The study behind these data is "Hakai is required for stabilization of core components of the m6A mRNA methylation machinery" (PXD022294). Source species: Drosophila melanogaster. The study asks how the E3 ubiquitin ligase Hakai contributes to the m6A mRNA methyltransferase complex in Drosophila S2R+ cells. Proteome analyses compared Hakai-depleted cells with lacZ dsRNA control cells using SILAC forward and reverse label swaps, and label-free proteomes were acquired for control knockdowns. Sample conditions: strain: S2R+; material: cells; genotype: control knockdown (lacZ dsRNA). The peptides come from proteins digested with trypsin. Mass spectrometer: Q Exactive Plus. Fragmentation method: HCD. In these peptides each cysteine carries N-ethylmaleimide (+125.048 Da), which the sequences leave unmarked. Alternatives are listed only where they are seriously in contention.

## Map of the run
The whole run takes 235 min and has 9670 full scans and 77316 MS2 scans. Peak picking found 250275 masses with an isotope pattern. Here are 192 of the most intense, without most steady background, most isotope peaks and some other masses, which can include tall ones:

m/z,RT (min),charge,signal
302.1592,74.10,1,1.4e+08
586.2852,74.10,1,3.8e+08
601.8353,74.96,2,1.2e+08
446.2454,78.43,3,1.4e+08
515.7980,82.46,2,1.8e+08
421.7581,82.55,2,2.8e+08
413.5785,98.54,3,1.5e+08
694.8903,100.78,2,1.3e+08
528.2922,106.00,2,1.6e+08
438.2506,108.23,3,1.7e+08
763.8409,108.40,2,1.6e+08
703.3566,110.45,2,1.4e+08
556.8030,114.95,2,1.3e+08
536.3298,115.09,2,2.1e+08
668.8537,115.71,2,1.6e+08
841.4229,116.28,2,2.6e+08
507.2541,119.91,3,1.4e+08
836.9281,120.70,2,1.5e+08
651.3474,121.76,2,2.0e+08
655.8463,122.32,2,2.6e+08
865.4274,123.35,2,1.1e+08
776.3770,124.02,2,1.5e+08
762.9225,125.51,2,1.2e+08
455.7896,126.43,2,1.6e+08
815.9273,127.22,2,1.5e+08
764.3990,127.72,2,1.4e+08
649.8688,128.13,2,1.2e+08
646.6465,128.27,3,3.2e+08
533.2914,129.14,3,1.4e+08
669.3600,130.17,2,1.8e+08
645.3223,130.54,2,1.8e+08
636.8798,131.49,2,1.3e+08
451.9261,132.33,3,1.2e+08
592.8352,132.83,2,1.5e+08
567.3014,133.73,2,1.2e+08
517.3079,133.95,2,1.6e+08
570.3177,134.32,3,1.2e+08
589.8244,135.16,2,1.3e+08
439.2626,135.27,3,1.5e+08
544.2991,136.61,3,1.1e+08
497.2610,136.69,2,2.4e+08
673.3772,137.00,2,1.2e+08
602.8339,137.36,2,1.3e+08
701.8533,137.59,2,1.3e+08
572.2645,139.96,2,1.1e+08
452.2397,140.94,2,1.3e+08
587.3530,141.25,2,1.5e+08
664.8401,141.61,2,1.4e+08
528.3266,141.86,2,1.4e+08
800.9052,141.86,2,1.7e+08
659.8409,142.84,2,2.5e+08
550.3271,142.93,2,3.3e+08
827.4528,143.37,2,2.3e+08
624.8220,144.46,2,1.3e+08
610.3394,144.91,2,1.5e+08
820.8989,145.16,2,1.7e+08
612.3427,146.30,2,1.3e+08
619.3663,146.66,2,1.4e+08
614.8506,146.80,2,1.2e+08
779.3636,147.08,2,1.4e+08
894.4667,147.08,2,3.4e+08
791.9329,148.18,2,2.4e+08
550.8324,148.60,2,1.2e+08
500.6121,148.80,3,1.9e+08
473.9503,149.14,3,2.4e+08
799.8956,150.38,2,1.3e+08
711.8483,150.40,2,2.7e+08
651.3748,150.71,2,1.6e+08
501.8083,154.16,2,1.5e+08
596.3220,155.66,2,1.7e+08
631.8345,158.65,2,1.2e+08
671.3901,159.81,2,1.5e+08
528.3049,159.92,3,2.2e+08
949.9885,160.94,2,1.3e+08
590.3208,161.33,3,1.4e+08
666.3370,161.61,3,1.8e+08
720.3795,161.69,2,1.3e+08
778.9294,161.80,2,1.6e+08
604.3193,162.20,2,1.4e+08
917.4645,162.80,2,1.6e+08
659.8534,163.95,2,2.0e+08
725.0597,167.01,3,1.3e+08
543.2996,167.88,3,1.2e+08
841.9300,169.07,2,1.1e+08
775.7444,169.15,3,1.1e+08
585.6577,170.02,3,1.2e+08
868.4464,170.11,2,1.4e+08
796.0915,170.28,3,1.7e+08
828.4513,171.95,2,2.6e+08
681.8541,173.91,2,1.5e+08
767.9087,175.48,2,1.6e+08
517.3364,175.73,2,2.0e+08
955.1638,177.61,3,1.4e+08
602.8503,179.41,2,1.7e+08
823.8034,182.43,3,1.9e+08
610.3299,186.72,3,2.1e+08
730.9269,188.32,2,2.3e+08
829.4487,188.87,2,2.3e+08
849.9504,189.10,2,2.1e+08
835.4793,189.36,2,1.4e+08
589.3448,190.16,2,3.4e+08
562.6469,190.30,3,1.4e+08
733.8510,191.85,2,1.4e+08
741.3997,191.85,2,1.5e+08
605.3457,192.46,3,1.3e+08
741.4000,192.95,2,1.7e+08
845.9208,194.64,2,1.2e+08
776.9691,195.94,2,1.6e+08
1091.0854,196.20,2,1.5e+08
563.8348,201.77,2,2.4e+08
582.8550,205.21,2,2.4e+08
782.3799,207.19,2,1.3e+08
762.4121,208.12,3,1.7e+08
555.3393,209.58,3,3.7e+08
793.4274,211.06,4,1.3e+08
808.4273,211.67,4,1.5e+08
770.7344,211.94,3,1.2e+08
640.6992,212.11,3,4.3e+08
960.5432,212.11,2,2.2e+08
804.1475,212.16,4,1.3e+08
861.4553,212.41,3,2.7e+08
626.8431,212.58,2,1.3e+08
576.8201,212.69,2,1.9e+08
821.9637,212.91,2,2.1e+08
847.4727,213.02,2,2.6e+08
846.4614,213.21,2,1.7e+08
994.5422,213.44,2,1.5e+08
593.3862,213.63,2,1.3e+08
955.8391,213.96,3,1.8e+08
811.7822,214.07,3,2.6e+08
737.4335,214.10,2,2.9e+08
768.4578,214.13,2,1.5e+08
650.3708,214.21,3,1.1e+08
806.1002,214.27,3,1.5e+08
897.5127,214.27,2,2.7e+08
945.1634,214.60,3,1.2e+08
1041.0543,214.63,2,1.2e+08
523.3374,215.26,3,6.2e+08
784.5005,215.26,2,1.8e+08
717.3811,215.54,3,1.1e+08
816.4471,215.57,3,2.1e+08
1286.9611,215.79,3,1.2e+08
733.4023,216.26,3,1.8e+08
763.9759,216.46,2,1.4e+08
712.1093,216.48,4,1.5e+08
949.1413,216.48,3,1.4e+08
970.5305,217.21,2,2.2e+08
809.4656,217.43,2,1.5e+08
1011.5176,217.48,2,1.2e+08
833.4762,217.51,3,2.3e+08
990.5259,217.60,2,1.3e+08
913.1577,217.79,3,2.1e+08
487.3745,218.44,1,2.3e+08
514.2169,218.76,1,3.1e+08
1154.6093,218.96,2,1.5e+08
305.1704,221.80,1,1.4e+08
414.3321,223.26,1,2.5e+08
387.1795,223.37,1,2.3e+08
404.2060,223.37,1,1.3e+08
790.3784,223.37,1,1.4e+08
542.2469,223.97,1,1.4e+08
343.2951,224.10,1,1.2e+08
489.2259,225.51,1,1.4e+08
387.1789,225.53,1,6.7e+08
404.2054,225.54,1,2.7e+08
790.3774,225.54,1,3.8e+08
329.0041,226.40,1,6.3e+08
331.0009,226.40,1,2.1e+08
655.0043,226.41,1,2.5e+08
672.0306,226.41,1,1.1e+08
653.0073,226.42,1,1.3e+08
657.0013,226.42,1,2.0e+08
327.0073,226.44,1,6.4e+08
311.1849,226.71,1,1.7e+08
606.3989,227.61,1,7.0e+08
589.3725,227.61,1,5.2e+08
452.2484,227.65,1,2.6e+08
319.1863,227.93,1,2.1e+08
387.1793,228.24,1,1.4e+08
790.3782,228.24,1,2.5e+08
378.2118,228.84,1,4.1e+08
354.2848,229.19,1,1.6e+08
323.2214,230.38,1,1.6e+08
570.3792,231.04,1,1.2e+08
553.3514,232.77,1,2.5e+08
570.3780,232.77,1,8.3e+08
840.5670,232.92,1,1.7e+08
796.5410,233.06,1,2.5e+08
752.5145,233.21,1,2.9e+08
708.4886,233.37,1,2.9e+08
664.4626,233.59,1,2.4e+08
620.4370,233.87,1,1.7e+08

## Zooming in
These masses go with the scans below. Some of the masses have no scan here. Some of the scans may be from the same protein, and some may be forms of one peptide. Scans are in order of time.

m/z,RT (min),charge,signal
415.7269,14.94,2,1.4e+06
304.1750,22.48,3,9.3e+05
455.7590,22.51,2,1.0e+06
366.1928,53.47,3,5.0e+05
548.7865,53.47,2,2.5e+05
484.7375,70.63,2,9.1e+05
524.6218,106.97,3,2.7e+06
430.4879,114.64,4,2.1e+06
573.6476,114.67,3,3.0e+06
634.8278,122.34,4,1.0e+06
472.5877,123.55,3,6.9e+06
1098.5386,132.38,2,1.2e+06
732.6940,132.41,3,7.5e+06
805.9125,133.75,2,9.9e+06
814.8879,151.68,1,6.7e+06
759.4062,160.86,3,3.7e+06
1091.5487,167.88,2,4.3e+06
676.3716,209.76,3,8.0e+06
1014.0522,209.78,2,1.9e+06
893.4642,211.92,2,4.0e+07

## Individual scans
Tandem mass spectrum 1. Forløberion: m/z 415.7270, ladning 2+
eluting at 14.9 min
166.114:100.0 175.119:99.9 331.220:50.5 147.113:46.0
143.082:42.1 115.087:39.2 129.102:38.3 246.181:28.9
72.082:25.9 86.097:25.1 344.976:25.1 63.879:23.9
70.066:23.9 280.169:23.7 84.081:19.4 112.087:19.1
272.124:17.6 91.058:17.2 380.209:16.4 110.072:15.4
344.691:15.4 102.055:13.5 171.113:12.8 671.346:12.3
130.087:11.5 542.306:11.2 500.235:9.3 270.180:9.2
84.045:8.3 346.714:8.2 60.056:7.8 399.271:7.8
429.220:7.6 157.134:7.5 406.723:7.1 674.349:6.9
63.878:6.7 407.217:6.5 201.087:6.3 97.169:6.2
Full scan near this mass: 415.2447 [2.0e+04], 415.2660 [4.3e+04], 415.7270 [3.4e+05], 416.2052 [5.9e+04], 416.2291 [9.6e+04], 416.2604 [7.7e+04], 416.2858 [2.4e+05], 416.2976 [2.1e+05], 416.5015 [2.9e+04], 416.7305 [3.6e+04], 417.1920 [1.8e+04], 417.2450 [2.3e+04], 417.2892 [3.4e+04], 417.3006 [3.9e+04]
Possible sequences: {"AAEIDRR": "likely", "AAELDRR": "long shot"}
These differ only by I and L, which have the same mass.
Source protein: Not1, isoform C (Not1, A8DY81)
Explained peaks (first sequence):
175.119 → y1+
331.220 → y2+
143.082 → b2+
115.087 → a2+
86.097 → immonium L/I
280.169 → y4++
112.087 → immonium R-NH3
272.124 → b3+
380.209 → y6++
344.691 → y5++
102.055 → immonium E
671.346 → y5-NH3+
542.306 → y4-NH3+
500.235 → b5+
84.045 → immonium E-H2O
429.220 → y3-NH3+
406.723 → precursor-H2O++
407.217 → precursor-NH3++
201.087 → internal AE

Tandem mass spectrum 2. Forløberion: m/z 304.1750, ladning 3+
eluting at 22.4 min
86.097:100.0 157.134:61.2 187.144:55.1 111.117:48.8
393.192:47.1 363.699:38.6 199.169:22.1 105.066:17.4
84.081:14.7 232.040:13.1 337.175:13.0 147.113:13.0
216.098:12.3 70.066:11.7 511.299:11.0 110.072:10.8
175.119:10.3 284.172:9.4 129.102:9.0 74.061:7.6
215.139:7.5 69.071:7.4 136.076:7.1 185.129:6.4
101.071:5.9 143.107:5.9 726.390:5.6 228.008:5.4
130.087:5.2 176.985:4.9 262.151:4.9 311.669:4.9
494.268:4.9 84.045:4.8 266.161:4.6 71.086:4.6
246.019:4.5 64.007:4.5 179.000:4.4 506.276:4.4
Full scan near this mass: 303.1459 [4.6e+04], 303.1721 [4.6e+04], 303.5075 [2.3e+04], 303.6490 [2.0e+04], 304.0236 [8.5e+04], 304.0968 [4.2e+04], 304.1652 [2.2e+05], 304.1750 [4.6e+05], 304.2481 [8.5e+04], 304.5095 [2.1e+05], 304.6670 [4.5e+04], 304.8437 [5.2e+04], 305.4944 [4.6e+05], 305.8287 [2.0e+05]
Possible sequences: {"AISQNLHK": "near certain"}
Source protein: Not1, isoform C (Not1, A8DY81)
Explained peaks:
86.097 → immonium L/I
157.134 → a2+
363.699 → y6++
84.081 → immonium K-NH3
147.113 → y1+
216.098 → internal SQ
511.299 → y4+
110.072 → immonium H
284.172 → y2+
129.102 → y1-H2O+
74.061 → y1++
185.129 → b2+
101.071 → immonium Q
726.390 → y6+
130.087 → y1-NH3+
311.669 → y5-NH3++
494.268 → y4-NH3+
84.045 → immonium Q-NH3
266.161 → y2-H2O+

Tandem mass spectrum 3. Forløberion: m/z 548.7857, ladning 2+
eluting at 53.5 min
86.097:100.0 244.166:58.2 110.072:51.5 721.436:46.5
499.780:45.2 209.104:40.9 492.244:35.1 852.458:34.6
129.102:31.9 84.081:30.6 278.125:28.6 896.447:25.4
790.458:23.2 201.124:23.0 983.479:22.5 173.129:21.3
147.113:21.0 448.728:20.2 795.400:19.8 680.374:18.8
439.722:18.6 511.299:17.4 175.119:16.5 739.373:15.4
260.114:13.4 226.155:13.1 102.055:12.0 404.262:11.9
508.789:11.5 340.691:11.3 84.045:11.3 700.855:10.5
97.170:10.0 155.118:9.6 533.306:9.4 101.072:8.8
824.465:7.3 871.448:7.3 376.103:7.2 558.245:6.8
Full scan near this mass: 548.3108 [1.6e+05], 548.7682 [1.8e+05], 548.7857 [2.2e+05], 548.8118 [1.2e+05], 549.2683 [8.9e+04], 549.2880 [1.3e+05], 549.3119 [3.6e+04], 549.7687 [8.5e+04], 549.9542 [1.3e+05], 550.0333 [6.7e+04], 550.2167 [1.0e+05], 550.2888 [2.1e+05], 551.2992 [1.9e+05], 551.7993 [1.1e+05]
Possible sequences: {"LSTDFETRK": "near certain"}
Source protein: Not1, isoform C (Not1, A8DY81)
Explained peaks:
86.097 → immonium L/I
492.244 → y8++
129.102 → y1-H2O+
84.081 → immonium K-NH3
896.447 → y7+
201.124 → b2+
983.479 → y8+
173.129 → a2+
147.113 → y1+
448.728 → y7++
795.400 → y6+
680.374 → y5+
439.722 → y7-H2O++
102.055 → immonium E
404.262 → y3+
340.691 → y5++
84.045 → immonium E-H2O
533.306 → y4+

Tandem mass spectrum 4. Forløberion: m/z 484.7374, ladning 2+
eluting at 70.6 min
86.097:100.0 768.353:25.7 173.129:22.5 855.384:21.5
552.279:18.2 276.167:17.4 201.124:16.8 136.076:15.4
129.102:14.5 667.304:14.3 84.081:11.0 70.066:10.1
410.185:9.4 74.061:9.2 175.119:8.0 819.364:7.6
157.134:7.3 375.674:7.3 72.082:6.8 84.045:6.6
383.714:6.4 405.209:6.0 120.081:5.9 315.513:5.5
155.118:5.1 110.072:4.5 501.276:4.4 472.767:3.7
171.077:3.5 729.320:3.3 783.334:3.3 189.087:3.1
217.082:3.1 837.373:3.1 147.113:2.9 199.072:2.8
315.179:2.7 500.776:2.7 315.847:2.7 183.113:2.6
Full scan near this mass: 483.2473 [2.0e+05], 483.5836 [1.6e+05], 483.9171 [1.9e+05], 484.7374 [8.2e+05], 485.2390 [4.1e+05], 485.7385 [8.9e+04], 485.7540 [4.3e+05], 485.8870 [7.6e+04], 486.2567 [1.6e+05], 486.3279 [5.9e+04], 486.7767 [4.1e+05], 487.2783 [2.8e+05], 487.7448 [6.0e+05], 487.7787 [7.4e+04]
Relative to scan 3, this peptide measures about 128.10 Da lighter. Recurring here: that scan's b2+. Moved by the same mass: scan 3's y3+ to 276.167 (y2+ here), y4+ to 405.209 (y3+ here), y5+ to 552.279 (y4+ here), y6+ to 667.304 (y5+ here), y7+ to 768.353 (y6+ here).
Possible sequences: {"LSTDFETR": "near certain"}
Source protein: Not1, isoform C (Not1, A8DY81)
Explained peaks:
86.097 → immonium L/I
768.353 → y6+
173.129 → a2+
855.384 → y7+
552.279 → y4+
276.167 → y2+
201.124 → b2+
667.304 → y5+
74.061 → immonium T
175.119 → y1+
375.674 → y6-H2O++
84.045 → immonium E-H2O
405.209 → y3+
120.081 → immonium F
171.077 → internal ST-H2O
189.087 → internal ST
217.082 → internal TD
837.373 → y7-H2O+
199.072 → internal TD-H2O
183.113 → b2-H2O+

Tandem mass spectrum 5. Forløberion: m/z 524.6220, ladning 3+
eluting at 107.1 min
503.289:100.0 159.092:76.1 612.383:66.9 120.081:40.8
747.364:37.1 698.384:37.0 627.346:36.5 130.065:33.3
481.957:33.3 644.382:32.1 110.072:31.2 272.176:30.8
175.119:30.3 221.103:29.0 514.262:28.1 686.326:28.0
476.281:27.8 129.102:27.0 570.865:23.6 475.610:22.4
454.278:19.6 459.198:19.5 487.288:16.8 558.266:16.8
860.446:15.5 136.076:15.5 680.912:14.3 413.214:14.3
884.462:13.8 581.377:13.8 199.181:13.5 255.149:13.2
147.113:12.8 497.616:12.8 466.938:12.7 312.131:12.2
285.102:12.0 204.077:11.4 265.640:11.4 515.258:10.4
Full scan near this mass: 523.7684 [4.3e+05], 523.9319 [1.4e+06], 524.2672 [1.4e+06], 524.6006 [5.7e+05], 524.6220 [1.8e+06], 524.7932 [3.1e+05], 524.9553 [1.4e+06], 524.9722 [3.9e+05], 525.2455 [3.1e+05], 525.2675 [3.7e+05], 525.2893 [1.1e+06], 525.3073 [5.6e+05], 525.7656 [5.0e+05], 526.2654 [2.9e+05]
Possible sequences: {"M[Oxidation]HM[Oxidation]LLNALIATRR": "toss-up"}
Source protein: Not1, isoform C (Not1, A8DY81), if the peptide is right
Explained peaks:
503.289 → precursor-CH4SO+++
612.383 → y11-CH4SO++
644.382 → y11++
110.072 → immonium H
175.119 → y1+
221.103 → b2-CH4SO+
570.865 → y10++
475.610 → y12+++
285.102 → b2+
Probable co-eluting peptide: SSHFVQWALTHEK (3+), giving y1+ 147.113, b3+ 312.131, y3+ 413.214, b4+ 459.198, y4+ 514.262, b5+ 558.266, y5+ 627.346, b6+ 686.326, y6+ 698.384, y7+ 884.462

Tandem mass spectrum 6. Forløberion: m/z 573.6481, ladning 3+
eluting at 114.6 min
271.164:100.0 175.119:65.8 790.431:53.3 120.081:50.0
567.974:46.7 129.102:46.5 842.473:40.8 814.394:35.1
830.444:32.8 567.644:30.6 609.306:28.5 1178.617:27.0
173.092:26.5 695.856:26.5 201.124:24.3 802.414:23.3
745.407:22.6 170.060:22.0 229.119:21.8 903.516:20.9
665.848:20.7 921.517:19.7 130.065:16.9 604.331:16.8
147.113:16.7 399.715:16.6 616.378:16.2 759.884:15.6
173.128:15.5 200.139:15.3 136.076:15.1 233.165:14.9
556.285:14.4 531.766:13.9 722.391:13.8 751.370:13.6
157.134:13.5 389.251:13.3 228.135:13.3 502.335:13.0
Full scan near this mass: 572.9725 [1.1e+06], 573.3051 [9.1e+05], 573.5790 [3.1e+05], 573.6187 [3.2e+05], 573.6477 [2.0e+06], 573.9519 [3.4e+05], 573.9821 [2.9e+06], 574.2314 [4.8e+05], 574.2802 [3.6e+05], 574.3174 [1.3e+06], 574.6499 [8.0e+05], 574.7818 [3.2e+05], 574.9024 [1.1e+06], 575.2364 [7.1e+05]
Possible sequences: {"RLRDQESAFNLLTR": "near certain"}
Source protein: Not1, isoform C (Not1, A8DY81)
Explained peaks:
271.164 → b4++
175.119 → y1+
120.081 → immonium F
567.974 → precursor-NH3+++
567.644 → precursor-H2O+++
609.306 → b10++
1178.617 → y10+
665.848 → b11++
921.517 → y8+
399.715 → b6++
616.378 → y5+
200.139 → internal NL-CO
722.391 → b12++
389.251 → y3+
228.135 → internal NL
502.335 → y4+

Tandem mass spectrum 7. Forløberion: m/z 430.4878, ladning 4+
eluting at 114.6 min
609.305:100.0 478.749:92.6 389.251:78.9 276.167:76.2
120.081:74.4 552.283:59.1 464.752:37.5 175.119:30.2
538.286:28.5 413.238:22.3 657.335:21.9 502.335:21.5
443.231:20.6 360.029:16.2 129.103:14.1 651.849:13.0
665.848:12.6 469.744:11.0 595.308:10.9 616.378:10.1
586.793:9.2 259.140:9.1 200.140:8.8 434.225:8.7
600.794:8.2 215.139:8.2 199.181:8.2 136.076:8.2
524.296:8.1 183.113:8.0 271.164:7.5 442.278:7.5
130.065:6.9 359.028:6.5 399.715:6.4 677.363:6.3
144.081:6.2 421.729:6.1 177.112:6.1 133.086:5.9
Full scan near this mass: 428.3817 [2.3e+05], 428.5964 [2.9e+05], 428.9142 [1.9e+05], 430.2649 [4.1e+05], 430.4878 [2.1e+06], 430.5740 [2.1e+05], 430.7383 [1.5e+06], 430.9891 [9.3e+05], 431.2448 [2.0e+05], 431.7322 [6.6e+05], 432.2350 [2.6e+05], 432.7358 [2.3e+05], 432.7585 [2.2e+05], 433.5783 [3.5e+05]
Same neutral mass as scan 6, at another charge and at about the same time. The peaks in common include that scan's b4++, b6++, b10++, b11++, y1+, y3+, y4+ and y5+.
Possible sequences: {"RLRDQESAFNLLTR": "near certain"}
Source protein: Not1, isoform C (Not1, A8DY81)
Explained peaks:
609.305 → b10++
478.749 → b8++
389.251 → y3+
276.167 → y2+
120.081 → immonium F
552.283 → b9++
175.119 → y1+
657.335 → b11-NH3++
502.335 → y4+
443.231 → b7++
665.848 → b11++
469.744 → b8-H2O++
616.378 → y5+
259.140 → y2-NH3+
434.225 → b7-H2O++
600.794 → b10-NH3++
215.139 → internal LT
524.296 → b4-NH3+
271.164 → b4++
399.715 → b6++

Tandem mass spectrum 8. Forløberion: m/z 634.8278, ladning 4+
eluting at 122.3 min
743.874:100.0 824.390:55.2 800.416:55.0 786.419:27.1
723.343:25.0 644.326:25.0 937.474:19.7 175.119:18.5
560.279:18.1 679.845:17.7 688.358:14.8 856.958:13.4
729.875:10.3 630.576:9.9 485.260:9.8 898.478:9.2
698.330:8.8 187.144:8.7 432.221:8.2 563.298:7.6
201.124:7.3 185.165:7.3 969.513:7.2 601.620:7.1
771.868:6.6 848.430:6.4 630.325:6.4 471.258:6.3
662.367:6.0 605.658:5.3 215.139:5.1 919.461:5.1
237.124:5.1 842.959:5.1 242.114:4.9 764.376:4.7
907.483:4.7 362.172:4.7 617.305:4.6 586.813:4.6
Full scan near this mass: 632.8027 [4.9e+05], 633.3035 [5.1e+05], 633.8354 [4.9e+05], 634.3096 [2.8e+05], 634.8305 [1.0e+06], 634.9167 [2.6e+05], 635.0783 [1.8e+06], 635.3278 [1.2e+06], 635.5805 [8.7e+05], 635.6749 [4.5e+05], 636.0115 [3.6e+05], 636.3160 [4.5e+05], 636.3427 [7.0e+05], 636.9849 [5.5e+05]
Possible sequences: {"IAREEGNRFVDAQILTYQQER": "near certain"}
Source protein: Not1, isoform C (Not1, A8DY81)
Explained peaks:
743.874 → b13++
824.390 → y6+
800.416 → b14++
723.343 → y5+
644.326 → b11++
937.474 → y7+
175.119 → y1+
560.279 → y4+
679.845 → b12++
856.958 → b15++
630.576 → precursor-NH3++++
898.478 → b16-H2O++
187.144 → internal LT-CO
432.221 → y3+
630.325 → precursor-H2O++++
215.139 → internal LT
919.461 → y7-H2O+
907.483 → b16++
362.172 → y5++
586.813 → b10++

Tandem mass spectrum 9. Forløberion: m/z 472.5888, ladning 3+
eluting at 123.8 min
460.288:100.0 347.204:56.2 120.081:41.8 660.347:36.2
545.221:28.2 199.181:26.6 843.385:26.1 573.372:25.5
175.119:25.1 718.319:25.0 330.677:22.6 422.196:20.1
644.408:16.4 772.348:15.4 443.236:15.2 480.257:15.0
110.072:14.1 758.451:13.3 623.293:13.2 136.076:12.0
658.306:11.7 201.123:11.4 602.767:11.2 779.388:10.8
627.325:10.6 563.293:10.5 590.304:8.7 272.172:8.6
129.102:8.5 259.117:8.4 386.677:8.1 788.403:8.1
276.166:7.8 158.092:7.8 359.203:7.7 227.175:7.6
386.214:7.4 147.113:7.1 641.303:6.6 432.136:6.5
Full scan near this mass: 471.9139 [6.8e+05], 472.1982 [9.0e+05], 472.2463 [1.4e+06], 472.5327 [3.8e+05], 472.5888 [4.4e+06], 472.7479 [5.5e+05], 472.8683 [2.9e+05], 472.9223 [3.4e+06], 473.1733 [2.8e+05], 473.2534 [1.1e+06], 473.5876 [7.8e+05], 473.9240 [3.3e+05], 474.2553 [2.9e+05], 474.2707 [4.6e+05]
Possible sequences: {"M[Oxidation]HM[Oxidation]LLNALIATR": "near certain"}
Source protein: Not1, isoform C (Not1, A8DY81)
Explained peaks:
460.288 → y4+
347.204 → y3+
545.221 → b4+
199.181 → internal LL-CO
843.385 → b7+
573.372 → y5+
175.119 → y1+
422.196 → b7++
644.408 → y6+
772.348 → b6+
110.072 → immonium H
758.451 → y7+
658.306 → b5+
779.388 → b7-CH4SO+
386.677 → b6++
276.166 → y2+
158.092 → y1-NH3+
227.175 → internal LL
432.136 → b3+

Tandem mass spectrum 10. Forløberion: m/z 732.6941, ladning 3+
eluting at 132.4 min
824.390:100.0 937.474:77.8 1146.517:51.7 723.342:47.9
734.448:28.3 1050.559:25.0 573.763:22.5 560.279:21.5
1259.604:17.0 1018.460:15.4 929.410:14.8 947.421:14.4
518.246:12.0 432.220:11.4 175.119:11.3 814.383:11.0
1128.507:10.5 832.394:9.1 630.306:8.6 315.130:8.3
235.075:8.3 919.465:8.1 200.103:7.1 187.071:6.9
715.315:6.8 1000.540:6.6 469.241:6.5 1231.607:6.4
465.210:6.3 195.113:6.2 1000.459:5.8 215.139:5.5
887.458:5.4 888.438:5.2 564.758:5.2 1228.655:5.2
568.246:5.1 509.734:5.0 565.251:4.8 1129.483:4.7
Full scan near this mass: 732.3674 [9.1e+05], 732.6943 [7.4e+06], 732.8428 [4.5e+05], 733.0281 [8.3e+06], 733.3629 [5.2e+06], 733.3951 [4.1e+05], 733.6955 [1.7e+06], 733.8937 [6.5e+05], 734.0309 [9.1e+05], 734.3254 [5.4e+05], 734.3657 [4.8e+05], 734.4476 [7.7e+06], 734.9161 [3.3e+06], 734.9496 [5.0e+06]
Relative to scan 8, the neutral mass is about 340.22 Da lighter. Recurring here: that scan's y1+, y3+, y4+, y5+, y6+ and y7+. Shifted by that mass, divided by the ion's charge: scan 8's b12++ to 509.734 (b9++ here), b13++ to 573.763 (b10++ here), b14++ to 630.306 (b11++ here).
Possible sequences: {"EEGNRFVDAQILTYQQER": "near certain"}
Source protein: Not1, isoform C (Not1, A8DY81)
Explained peaks:
824.390 → y6+
937.474 → y7+
1146.517 → b10+
723.342 → y5+
1050.559 → y8+
573.763 → b10++
560.279 → y4+
1259.604 → b11+
1018.460 → b9+
929.410 → b8-H2O+
947.421 → b8+
432.220 → y3+
175.119 → y1+
814.383 → b7-H2O+
1128.507 → b10-H2O+
832.394 → b7+
630.306 → b11++
315.130 → internal DAQ
919.465 → y7-H2O+
200.103 → internal AQ
187.071 → internal EG
715.315 → b6-H2O+
469.241 → y7++
1231.607 → a11+
465.210 → b8-H2O++
215.139 → internal LT
564.758 → b10-H2O++
568.246 → b5-H2O+
509.734 → b9++
565.251 → b10-NH3++
1129.483 → b10-NH3+

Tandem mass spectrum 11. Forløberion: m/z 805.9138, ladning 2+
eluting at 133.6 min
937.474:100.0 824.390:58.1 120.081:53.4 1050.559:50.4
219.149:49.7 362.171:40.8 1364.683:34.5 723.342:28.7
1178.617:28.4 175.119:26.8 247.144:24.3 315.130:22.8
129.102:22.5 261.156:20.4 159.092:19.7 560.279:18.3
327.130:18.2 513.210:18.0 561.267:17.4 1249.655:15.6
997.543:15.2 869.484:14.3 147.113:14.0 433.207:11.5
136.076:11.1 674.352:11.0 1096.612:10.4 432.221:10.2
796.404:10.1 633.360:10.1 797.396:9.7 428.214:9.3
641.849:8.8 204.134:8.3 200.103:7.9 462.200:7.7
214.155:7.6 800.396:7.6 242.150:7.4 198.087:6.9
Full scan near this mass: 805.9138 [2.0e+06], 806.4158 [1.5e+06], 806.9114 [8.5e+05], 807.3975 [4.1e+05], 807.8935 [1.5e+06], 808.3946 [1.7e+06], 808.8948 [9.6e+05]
Against scan 10, this peptide measures about 585.25 Da lighter. Recurring here: that scan's y1+, y3+, y4+, y5+, y6+, y7+ and y8+. Shifted by that mass: scan 10's b7+ to 247.144 (b2+ here), b8+ to 362.171 (b3+ here), b9+ to 433.207 (b4+ here), b10+ to 561.267 (b5+ here), b11+ to 674.352 (b6+ here).
Possible sequences: {"FVDAQILTYQQER": "near certain"}
Source protein: Not1, isoform C (Not1, A8DY81)
Explained peaks:
937.474 → y7+
824.390 → y6+
120.081 → immonium F
1050.559 → y8+
219.149 → a2+
362.171 → b3+
1364.683 → y11+
723.342 → y5+
1178.617 → y9+
175.119 → y1+
247.144 → b2+
315.130 → internal DAQ
560.279 → y4+
561.267 → b5+
1249.655 → y10+
433.207 → b4+
136.076 → immonium Y
674.352 → b6+
432.221 → y3+
797.396 → precursor-NH3++
428.214 → internal DAQI
200.103 → internal AQ
214.155 → internal QI-CO
242.150 → internal QI

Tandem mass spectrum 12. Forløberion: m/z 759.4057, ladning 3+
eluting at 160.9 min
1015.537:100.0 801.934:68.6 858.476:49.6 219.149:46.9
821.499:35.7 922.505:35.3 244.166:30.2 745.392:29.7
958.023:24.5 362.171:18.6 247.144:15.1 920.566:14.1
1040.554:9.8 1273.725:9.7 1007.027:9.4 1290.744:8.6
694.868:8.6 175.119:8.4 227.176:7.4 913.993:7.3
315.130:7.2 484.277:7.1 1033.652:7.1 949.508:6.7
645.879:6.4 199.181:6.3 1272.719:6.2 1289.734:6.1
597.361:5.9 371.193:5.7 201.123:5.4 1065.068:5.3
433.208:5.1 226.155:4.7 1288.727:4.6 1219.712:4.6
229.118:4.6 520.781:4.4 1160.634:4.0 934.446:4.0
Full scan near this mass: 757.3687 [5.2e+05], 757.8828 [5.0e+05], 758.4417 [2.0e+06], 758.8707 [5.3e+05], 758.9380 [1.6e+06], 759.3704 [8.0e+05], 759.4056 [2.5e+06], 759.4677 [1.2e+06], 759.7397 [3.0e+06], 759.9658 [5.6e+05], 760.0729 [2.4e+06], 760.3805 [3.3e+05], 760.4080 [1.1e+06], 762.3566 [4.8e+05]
Relative to scan 11, this peptide measures about 665.38 Da heavier. Recurring here: that scan's b2+, b3+, b4+ and y1+.
Possible sequences: {"FVDAQILTYQQERLPEAVR": "near certain"}
Source protein: Not1, isoform C (Not1, A8DY81)
Explained peaks:
1015.537 → y17++
801.934 → y13++
858.476 → y14++
219.149 → a2+
922.505 → y15++
745.392 → y12++
958.023 → y16++
362.171 → b3+
247.144 → b2+
1007.027 → y17-NH3++
694.868 → y11++
175.119 → y1+
913.993 → y15-NH3++
315.130 → internal DAQ
949.508 → y16-NH3++
1065.068 → y18++
433.208 → b4+
Probable co-eluting peptide: LLAGEIVPVHVTLR (2+), giving b2+ 227.176, b5+ 484.277, b6+ 597.361, y7+ 821.499, y8+ 920.566, y9+ 1033.652, y11+ 1219.712

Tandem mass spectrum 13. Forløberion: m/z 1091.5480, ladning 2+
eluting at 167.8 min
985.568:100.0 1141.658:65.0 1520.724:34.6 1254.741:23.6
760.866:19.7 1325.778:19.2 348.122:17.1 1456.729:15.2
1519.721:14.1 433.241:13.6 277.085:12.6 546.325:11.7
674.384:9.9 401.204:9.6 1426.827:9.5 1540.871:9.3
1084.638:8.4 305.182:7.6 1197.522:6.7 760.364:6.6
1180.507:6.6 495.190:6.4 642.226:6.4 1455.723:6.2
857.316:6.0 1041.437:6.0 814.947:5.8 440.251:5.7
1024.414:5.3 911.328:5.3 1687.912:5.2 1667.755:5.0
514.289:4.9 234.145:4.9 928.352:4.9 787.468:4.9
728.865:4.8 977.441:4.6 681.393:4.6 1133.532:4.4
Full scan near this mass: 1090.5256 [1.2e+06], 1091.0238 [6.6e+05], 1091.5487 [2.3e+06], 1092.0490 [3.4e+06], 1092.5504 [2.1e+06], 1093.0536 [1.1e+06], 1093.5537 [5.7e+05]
Possible sequences: {"M[Oxidation]EAFM[Oxidation]NTAIGVPTLQIQASK": "near certain"}
Source protein: Not1, isoform C (Not1, A8DY81)
Explained peaks:
985.568 → y9+
1141.658 → y11+
1254.741 → y12+
1325.778 → y13+
348.122 → b3+
433.241 → y4+
277.085 → b2+
546.325 → y5+
674.384 → y6+
1426.827 → y14+
1540.871 → y15+
1084.638 → y10+
305.182 → y3+
1197.522 → b11+
1180.507 → b11-NH3+
495.190 → b4+
642.226 → b5+
857.316 → b7+
1041.437 → b9+
440.251 → internal PTLQ
1024.414 → b9-NH3+
911.328 → b8-NH3+
1687.912 → y16+
234.145 → y2+
928.352 → b8+
787.468 → y7+
977.441 → b9-CH4SO+
681.393 → internal PTLQIQ
1133.532 → b11-CH4SO+

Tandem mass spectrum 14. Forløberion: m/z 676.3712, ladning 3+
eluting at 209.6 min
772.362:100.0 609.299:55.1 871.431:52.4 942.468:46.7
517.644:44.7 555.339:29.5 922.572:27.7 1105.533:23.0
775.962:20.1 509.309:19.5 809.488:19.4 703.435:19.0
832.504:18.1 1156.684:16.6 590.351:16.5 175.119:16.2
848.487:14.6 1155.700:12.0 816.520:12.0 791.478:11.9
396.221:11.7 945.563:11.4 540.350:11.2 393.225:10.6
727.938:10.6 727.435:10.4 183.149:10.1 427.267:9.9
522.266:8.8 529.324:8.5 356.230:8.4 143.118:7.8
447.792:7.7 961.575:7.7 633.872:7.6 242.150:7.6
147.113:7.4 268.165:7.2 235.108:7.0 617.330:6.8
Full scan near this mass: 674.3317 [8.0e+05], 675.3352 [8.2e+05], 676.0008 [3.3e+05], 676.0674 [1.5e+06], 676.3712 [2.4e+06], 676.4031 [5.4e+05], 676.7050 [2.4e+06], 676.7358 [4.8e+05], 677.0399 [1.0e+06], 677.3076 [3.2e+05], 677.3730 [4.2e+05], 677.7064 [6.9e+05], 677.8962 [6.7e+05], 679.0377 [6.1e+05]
Possible sequences: {"IKVGAAPATLYAVYSEFAR": "near certain"}
Source protein: Not1, isoform C (Not1, A8DY81)
Explained peaks:
772.362 → y6+
609.299 → y5+
871.431 → y7+
942.468 → y8+
922.572 → b10+
1105.533 → y9+
809.488 → b9+
175.119 → y1+
791.478 → b9-H2O+
540.350 → b6+
393.225 → y3+
522.266 → y4+
356.230 → internal KVGA
235.108 → internal YA
617.330 → internal PATLYA

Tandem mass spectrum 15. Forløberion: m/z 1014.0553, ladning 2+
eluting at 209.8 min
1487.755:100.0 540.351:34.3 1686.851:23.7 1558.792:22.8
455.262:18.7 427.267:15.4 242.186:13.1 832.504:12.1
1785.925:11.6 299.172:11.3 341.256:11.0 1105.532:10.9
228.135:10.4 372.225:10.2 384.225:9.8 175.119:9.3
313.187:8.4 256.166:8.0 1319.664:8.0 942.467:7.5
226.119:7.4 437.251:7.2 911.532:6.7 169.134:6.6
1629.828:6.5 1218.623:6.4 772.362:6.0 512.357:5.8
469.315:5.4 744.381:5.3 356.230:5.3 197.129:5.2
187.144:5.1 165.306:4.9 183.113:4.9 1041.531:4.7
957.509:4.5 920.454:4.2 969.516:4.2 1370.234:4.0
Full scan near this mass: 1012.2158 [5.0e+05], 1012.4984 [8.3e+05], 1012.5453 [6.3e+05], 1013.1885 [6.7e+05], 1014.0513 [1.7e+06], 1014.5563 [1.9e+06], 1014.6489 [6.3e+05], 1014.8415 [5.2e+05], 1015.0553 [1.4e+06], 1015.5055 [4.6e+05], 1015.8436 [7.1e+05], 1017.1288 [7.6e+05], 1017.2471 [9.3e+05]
The same neutral mass as scan 14, at another charge and at about the same time. The peaks in common include that scan's b6+, y1+, y6+, y8+ and y9+.
Possible sequences: {"IKVGAAPATLYAVYSEFAR": "near certain"}
Source protein: Not1, isoform C (Not1, A8DY81)
Explained peaks:
1487.755 → y13+
540.351 → b6+
1686.851 → y16+
1558.792 → y14+
242.186 → b2+
1785.925 → y17+
299.172 → internal VGAA
341.256 → b3+
1105.532 → y9+
228.135 → internal VGA
175.119 → y1+
1319.664 → y11+
942.467 → y8+
1629.828 → y15+
1218.623 → y10+
772.362 → y6+
512.357 → a6+
469.315 → b5+
744.381 → y13++
356.230 → internal KVGA
957.509 → y18++

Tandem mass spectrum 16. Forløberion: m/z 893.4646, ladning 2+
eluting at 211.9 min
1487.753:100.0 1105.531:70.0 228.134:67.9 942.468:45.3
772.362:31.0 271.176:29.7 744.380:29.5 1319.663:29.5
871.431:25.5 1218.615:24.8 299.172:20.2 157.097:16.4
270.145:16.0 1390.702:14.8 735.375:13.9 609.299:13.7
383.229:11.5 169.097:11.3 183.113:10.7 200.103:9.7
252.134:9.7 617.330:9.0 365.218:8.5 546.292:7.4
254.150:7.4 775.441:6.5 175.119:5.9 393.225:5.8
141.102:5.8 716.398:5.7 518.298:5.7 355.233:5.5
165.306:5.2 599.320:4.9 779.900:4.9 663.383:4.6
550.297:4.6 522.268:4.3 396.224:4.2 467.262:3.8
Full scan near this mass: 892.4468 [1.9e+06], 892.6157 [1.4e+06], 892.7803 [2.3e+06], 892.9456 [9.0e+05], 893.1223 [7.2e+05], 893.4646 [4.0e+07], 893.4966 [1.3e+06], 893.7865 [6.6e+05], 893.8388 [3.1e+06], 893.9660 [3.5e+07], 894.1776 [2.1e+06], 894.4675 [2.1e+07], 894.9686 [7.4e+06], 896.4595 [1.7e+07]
Relative to scan 14, the neutral mass is about 241.18 Da lighter. Shared peaks include that scan's y1+, y3+, y4+, y5+, y6+, y7+, y8+ and y9+. Shifted by that mass: that scan's b6+ to 299.172 (b4+ here).
Possible sequences: {"VGAAPATLYAVYSEFAR": "near certain"}
Source protein: Not1, isoform C (Not1, A8DY81)
Explained peaks:
1487.753 → y13+
1105.531 → y9+
228.134 → b3+
942.468 → y8+
772.362 → y6+
271.176 → a4+
744.380 → y13++
1319.663 → y11+
871.431 → y7+
1218.615 → y10+
299.172 → b4+
157.097 → b2+
270.145 → internal PAT
1390.702 → y12+
735.375 → y13-H2O++
609.299 → y5+
383.229 → internal PATL
169.097 → internal AP
200.103 → internal GAA
252.134 → internal PAT-H2O
617.330 → internal PATLYA
546.292 → internal PATLY
175.119 → y1+
393.225 → y3+
141.102 → internal AP-CO
779.900 → y14++
663.383 → b8-H2O+
550.297 → b7-H2O+
522.268 → y4+
396.224 → b5+
467.262 → b6+

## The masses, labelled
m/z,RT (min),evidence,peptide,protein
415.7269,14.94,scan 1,AAEIDRR (I or L uncertain),Not1
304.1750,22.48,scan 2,AISQNLHK,Not1
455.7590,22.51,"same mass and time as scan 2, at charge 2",AISQNLHK,Not1
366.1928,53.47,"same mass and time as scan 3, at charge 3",LSTDFETRK,Not1
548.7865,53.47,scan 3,LSTDFETRK,Not1
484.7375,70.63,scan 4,LSTDFETR,Not1
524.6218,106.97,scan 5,M[Oxidation]HM[Oxidation]LLNALIATRR (uncertain),"Not1, if the peptide is right"
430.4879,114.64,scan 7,RLRDQESAFNLLTR,Not1
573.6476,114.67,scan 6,RLRDQESAFNLLTR,Not1
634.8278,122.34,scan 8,IAREEGNRFVDAQILTYQQER,Not1
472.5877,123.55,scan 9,M[Oxidation]HM[Oxidation]LLNALIATR,Not1
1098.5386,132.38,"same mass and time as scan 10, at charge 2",EEGNRFVDAQILTYQQER,Not1
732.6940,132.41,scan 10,EEGNRFVDAQILTYQQER,Not1
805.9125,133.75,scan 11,FVDAQILTYQQER,Not1
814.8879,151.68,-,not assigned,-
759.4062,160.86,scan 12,FVDAQILTYQQERLPEAVR,Not1
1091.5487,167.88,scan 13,M[Oxidation]EAFM[Oxidation]NTAIGVPTLQIQASK,Not1
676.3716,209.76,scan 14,IKVGAAPATLYAVYSEFAR,Not1
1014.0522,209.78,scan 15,IKVGAAPATLYAVYSEFAR,Not1
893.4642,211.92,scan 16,VGAAPATLYAVYSEFAR,Not1

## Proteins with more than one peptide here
- Scans 1, 2, 3, 4, 6, 7, 8, 9, 10, 11, 12, 13, 14, 15 and 16: 13 peptides of Not1, isoform C (Not1, A8DY81). These scans cover residues 1575-1582, 1625-1686 and 1730-1775 of its 2505 residues. Scan 5 may belong here too.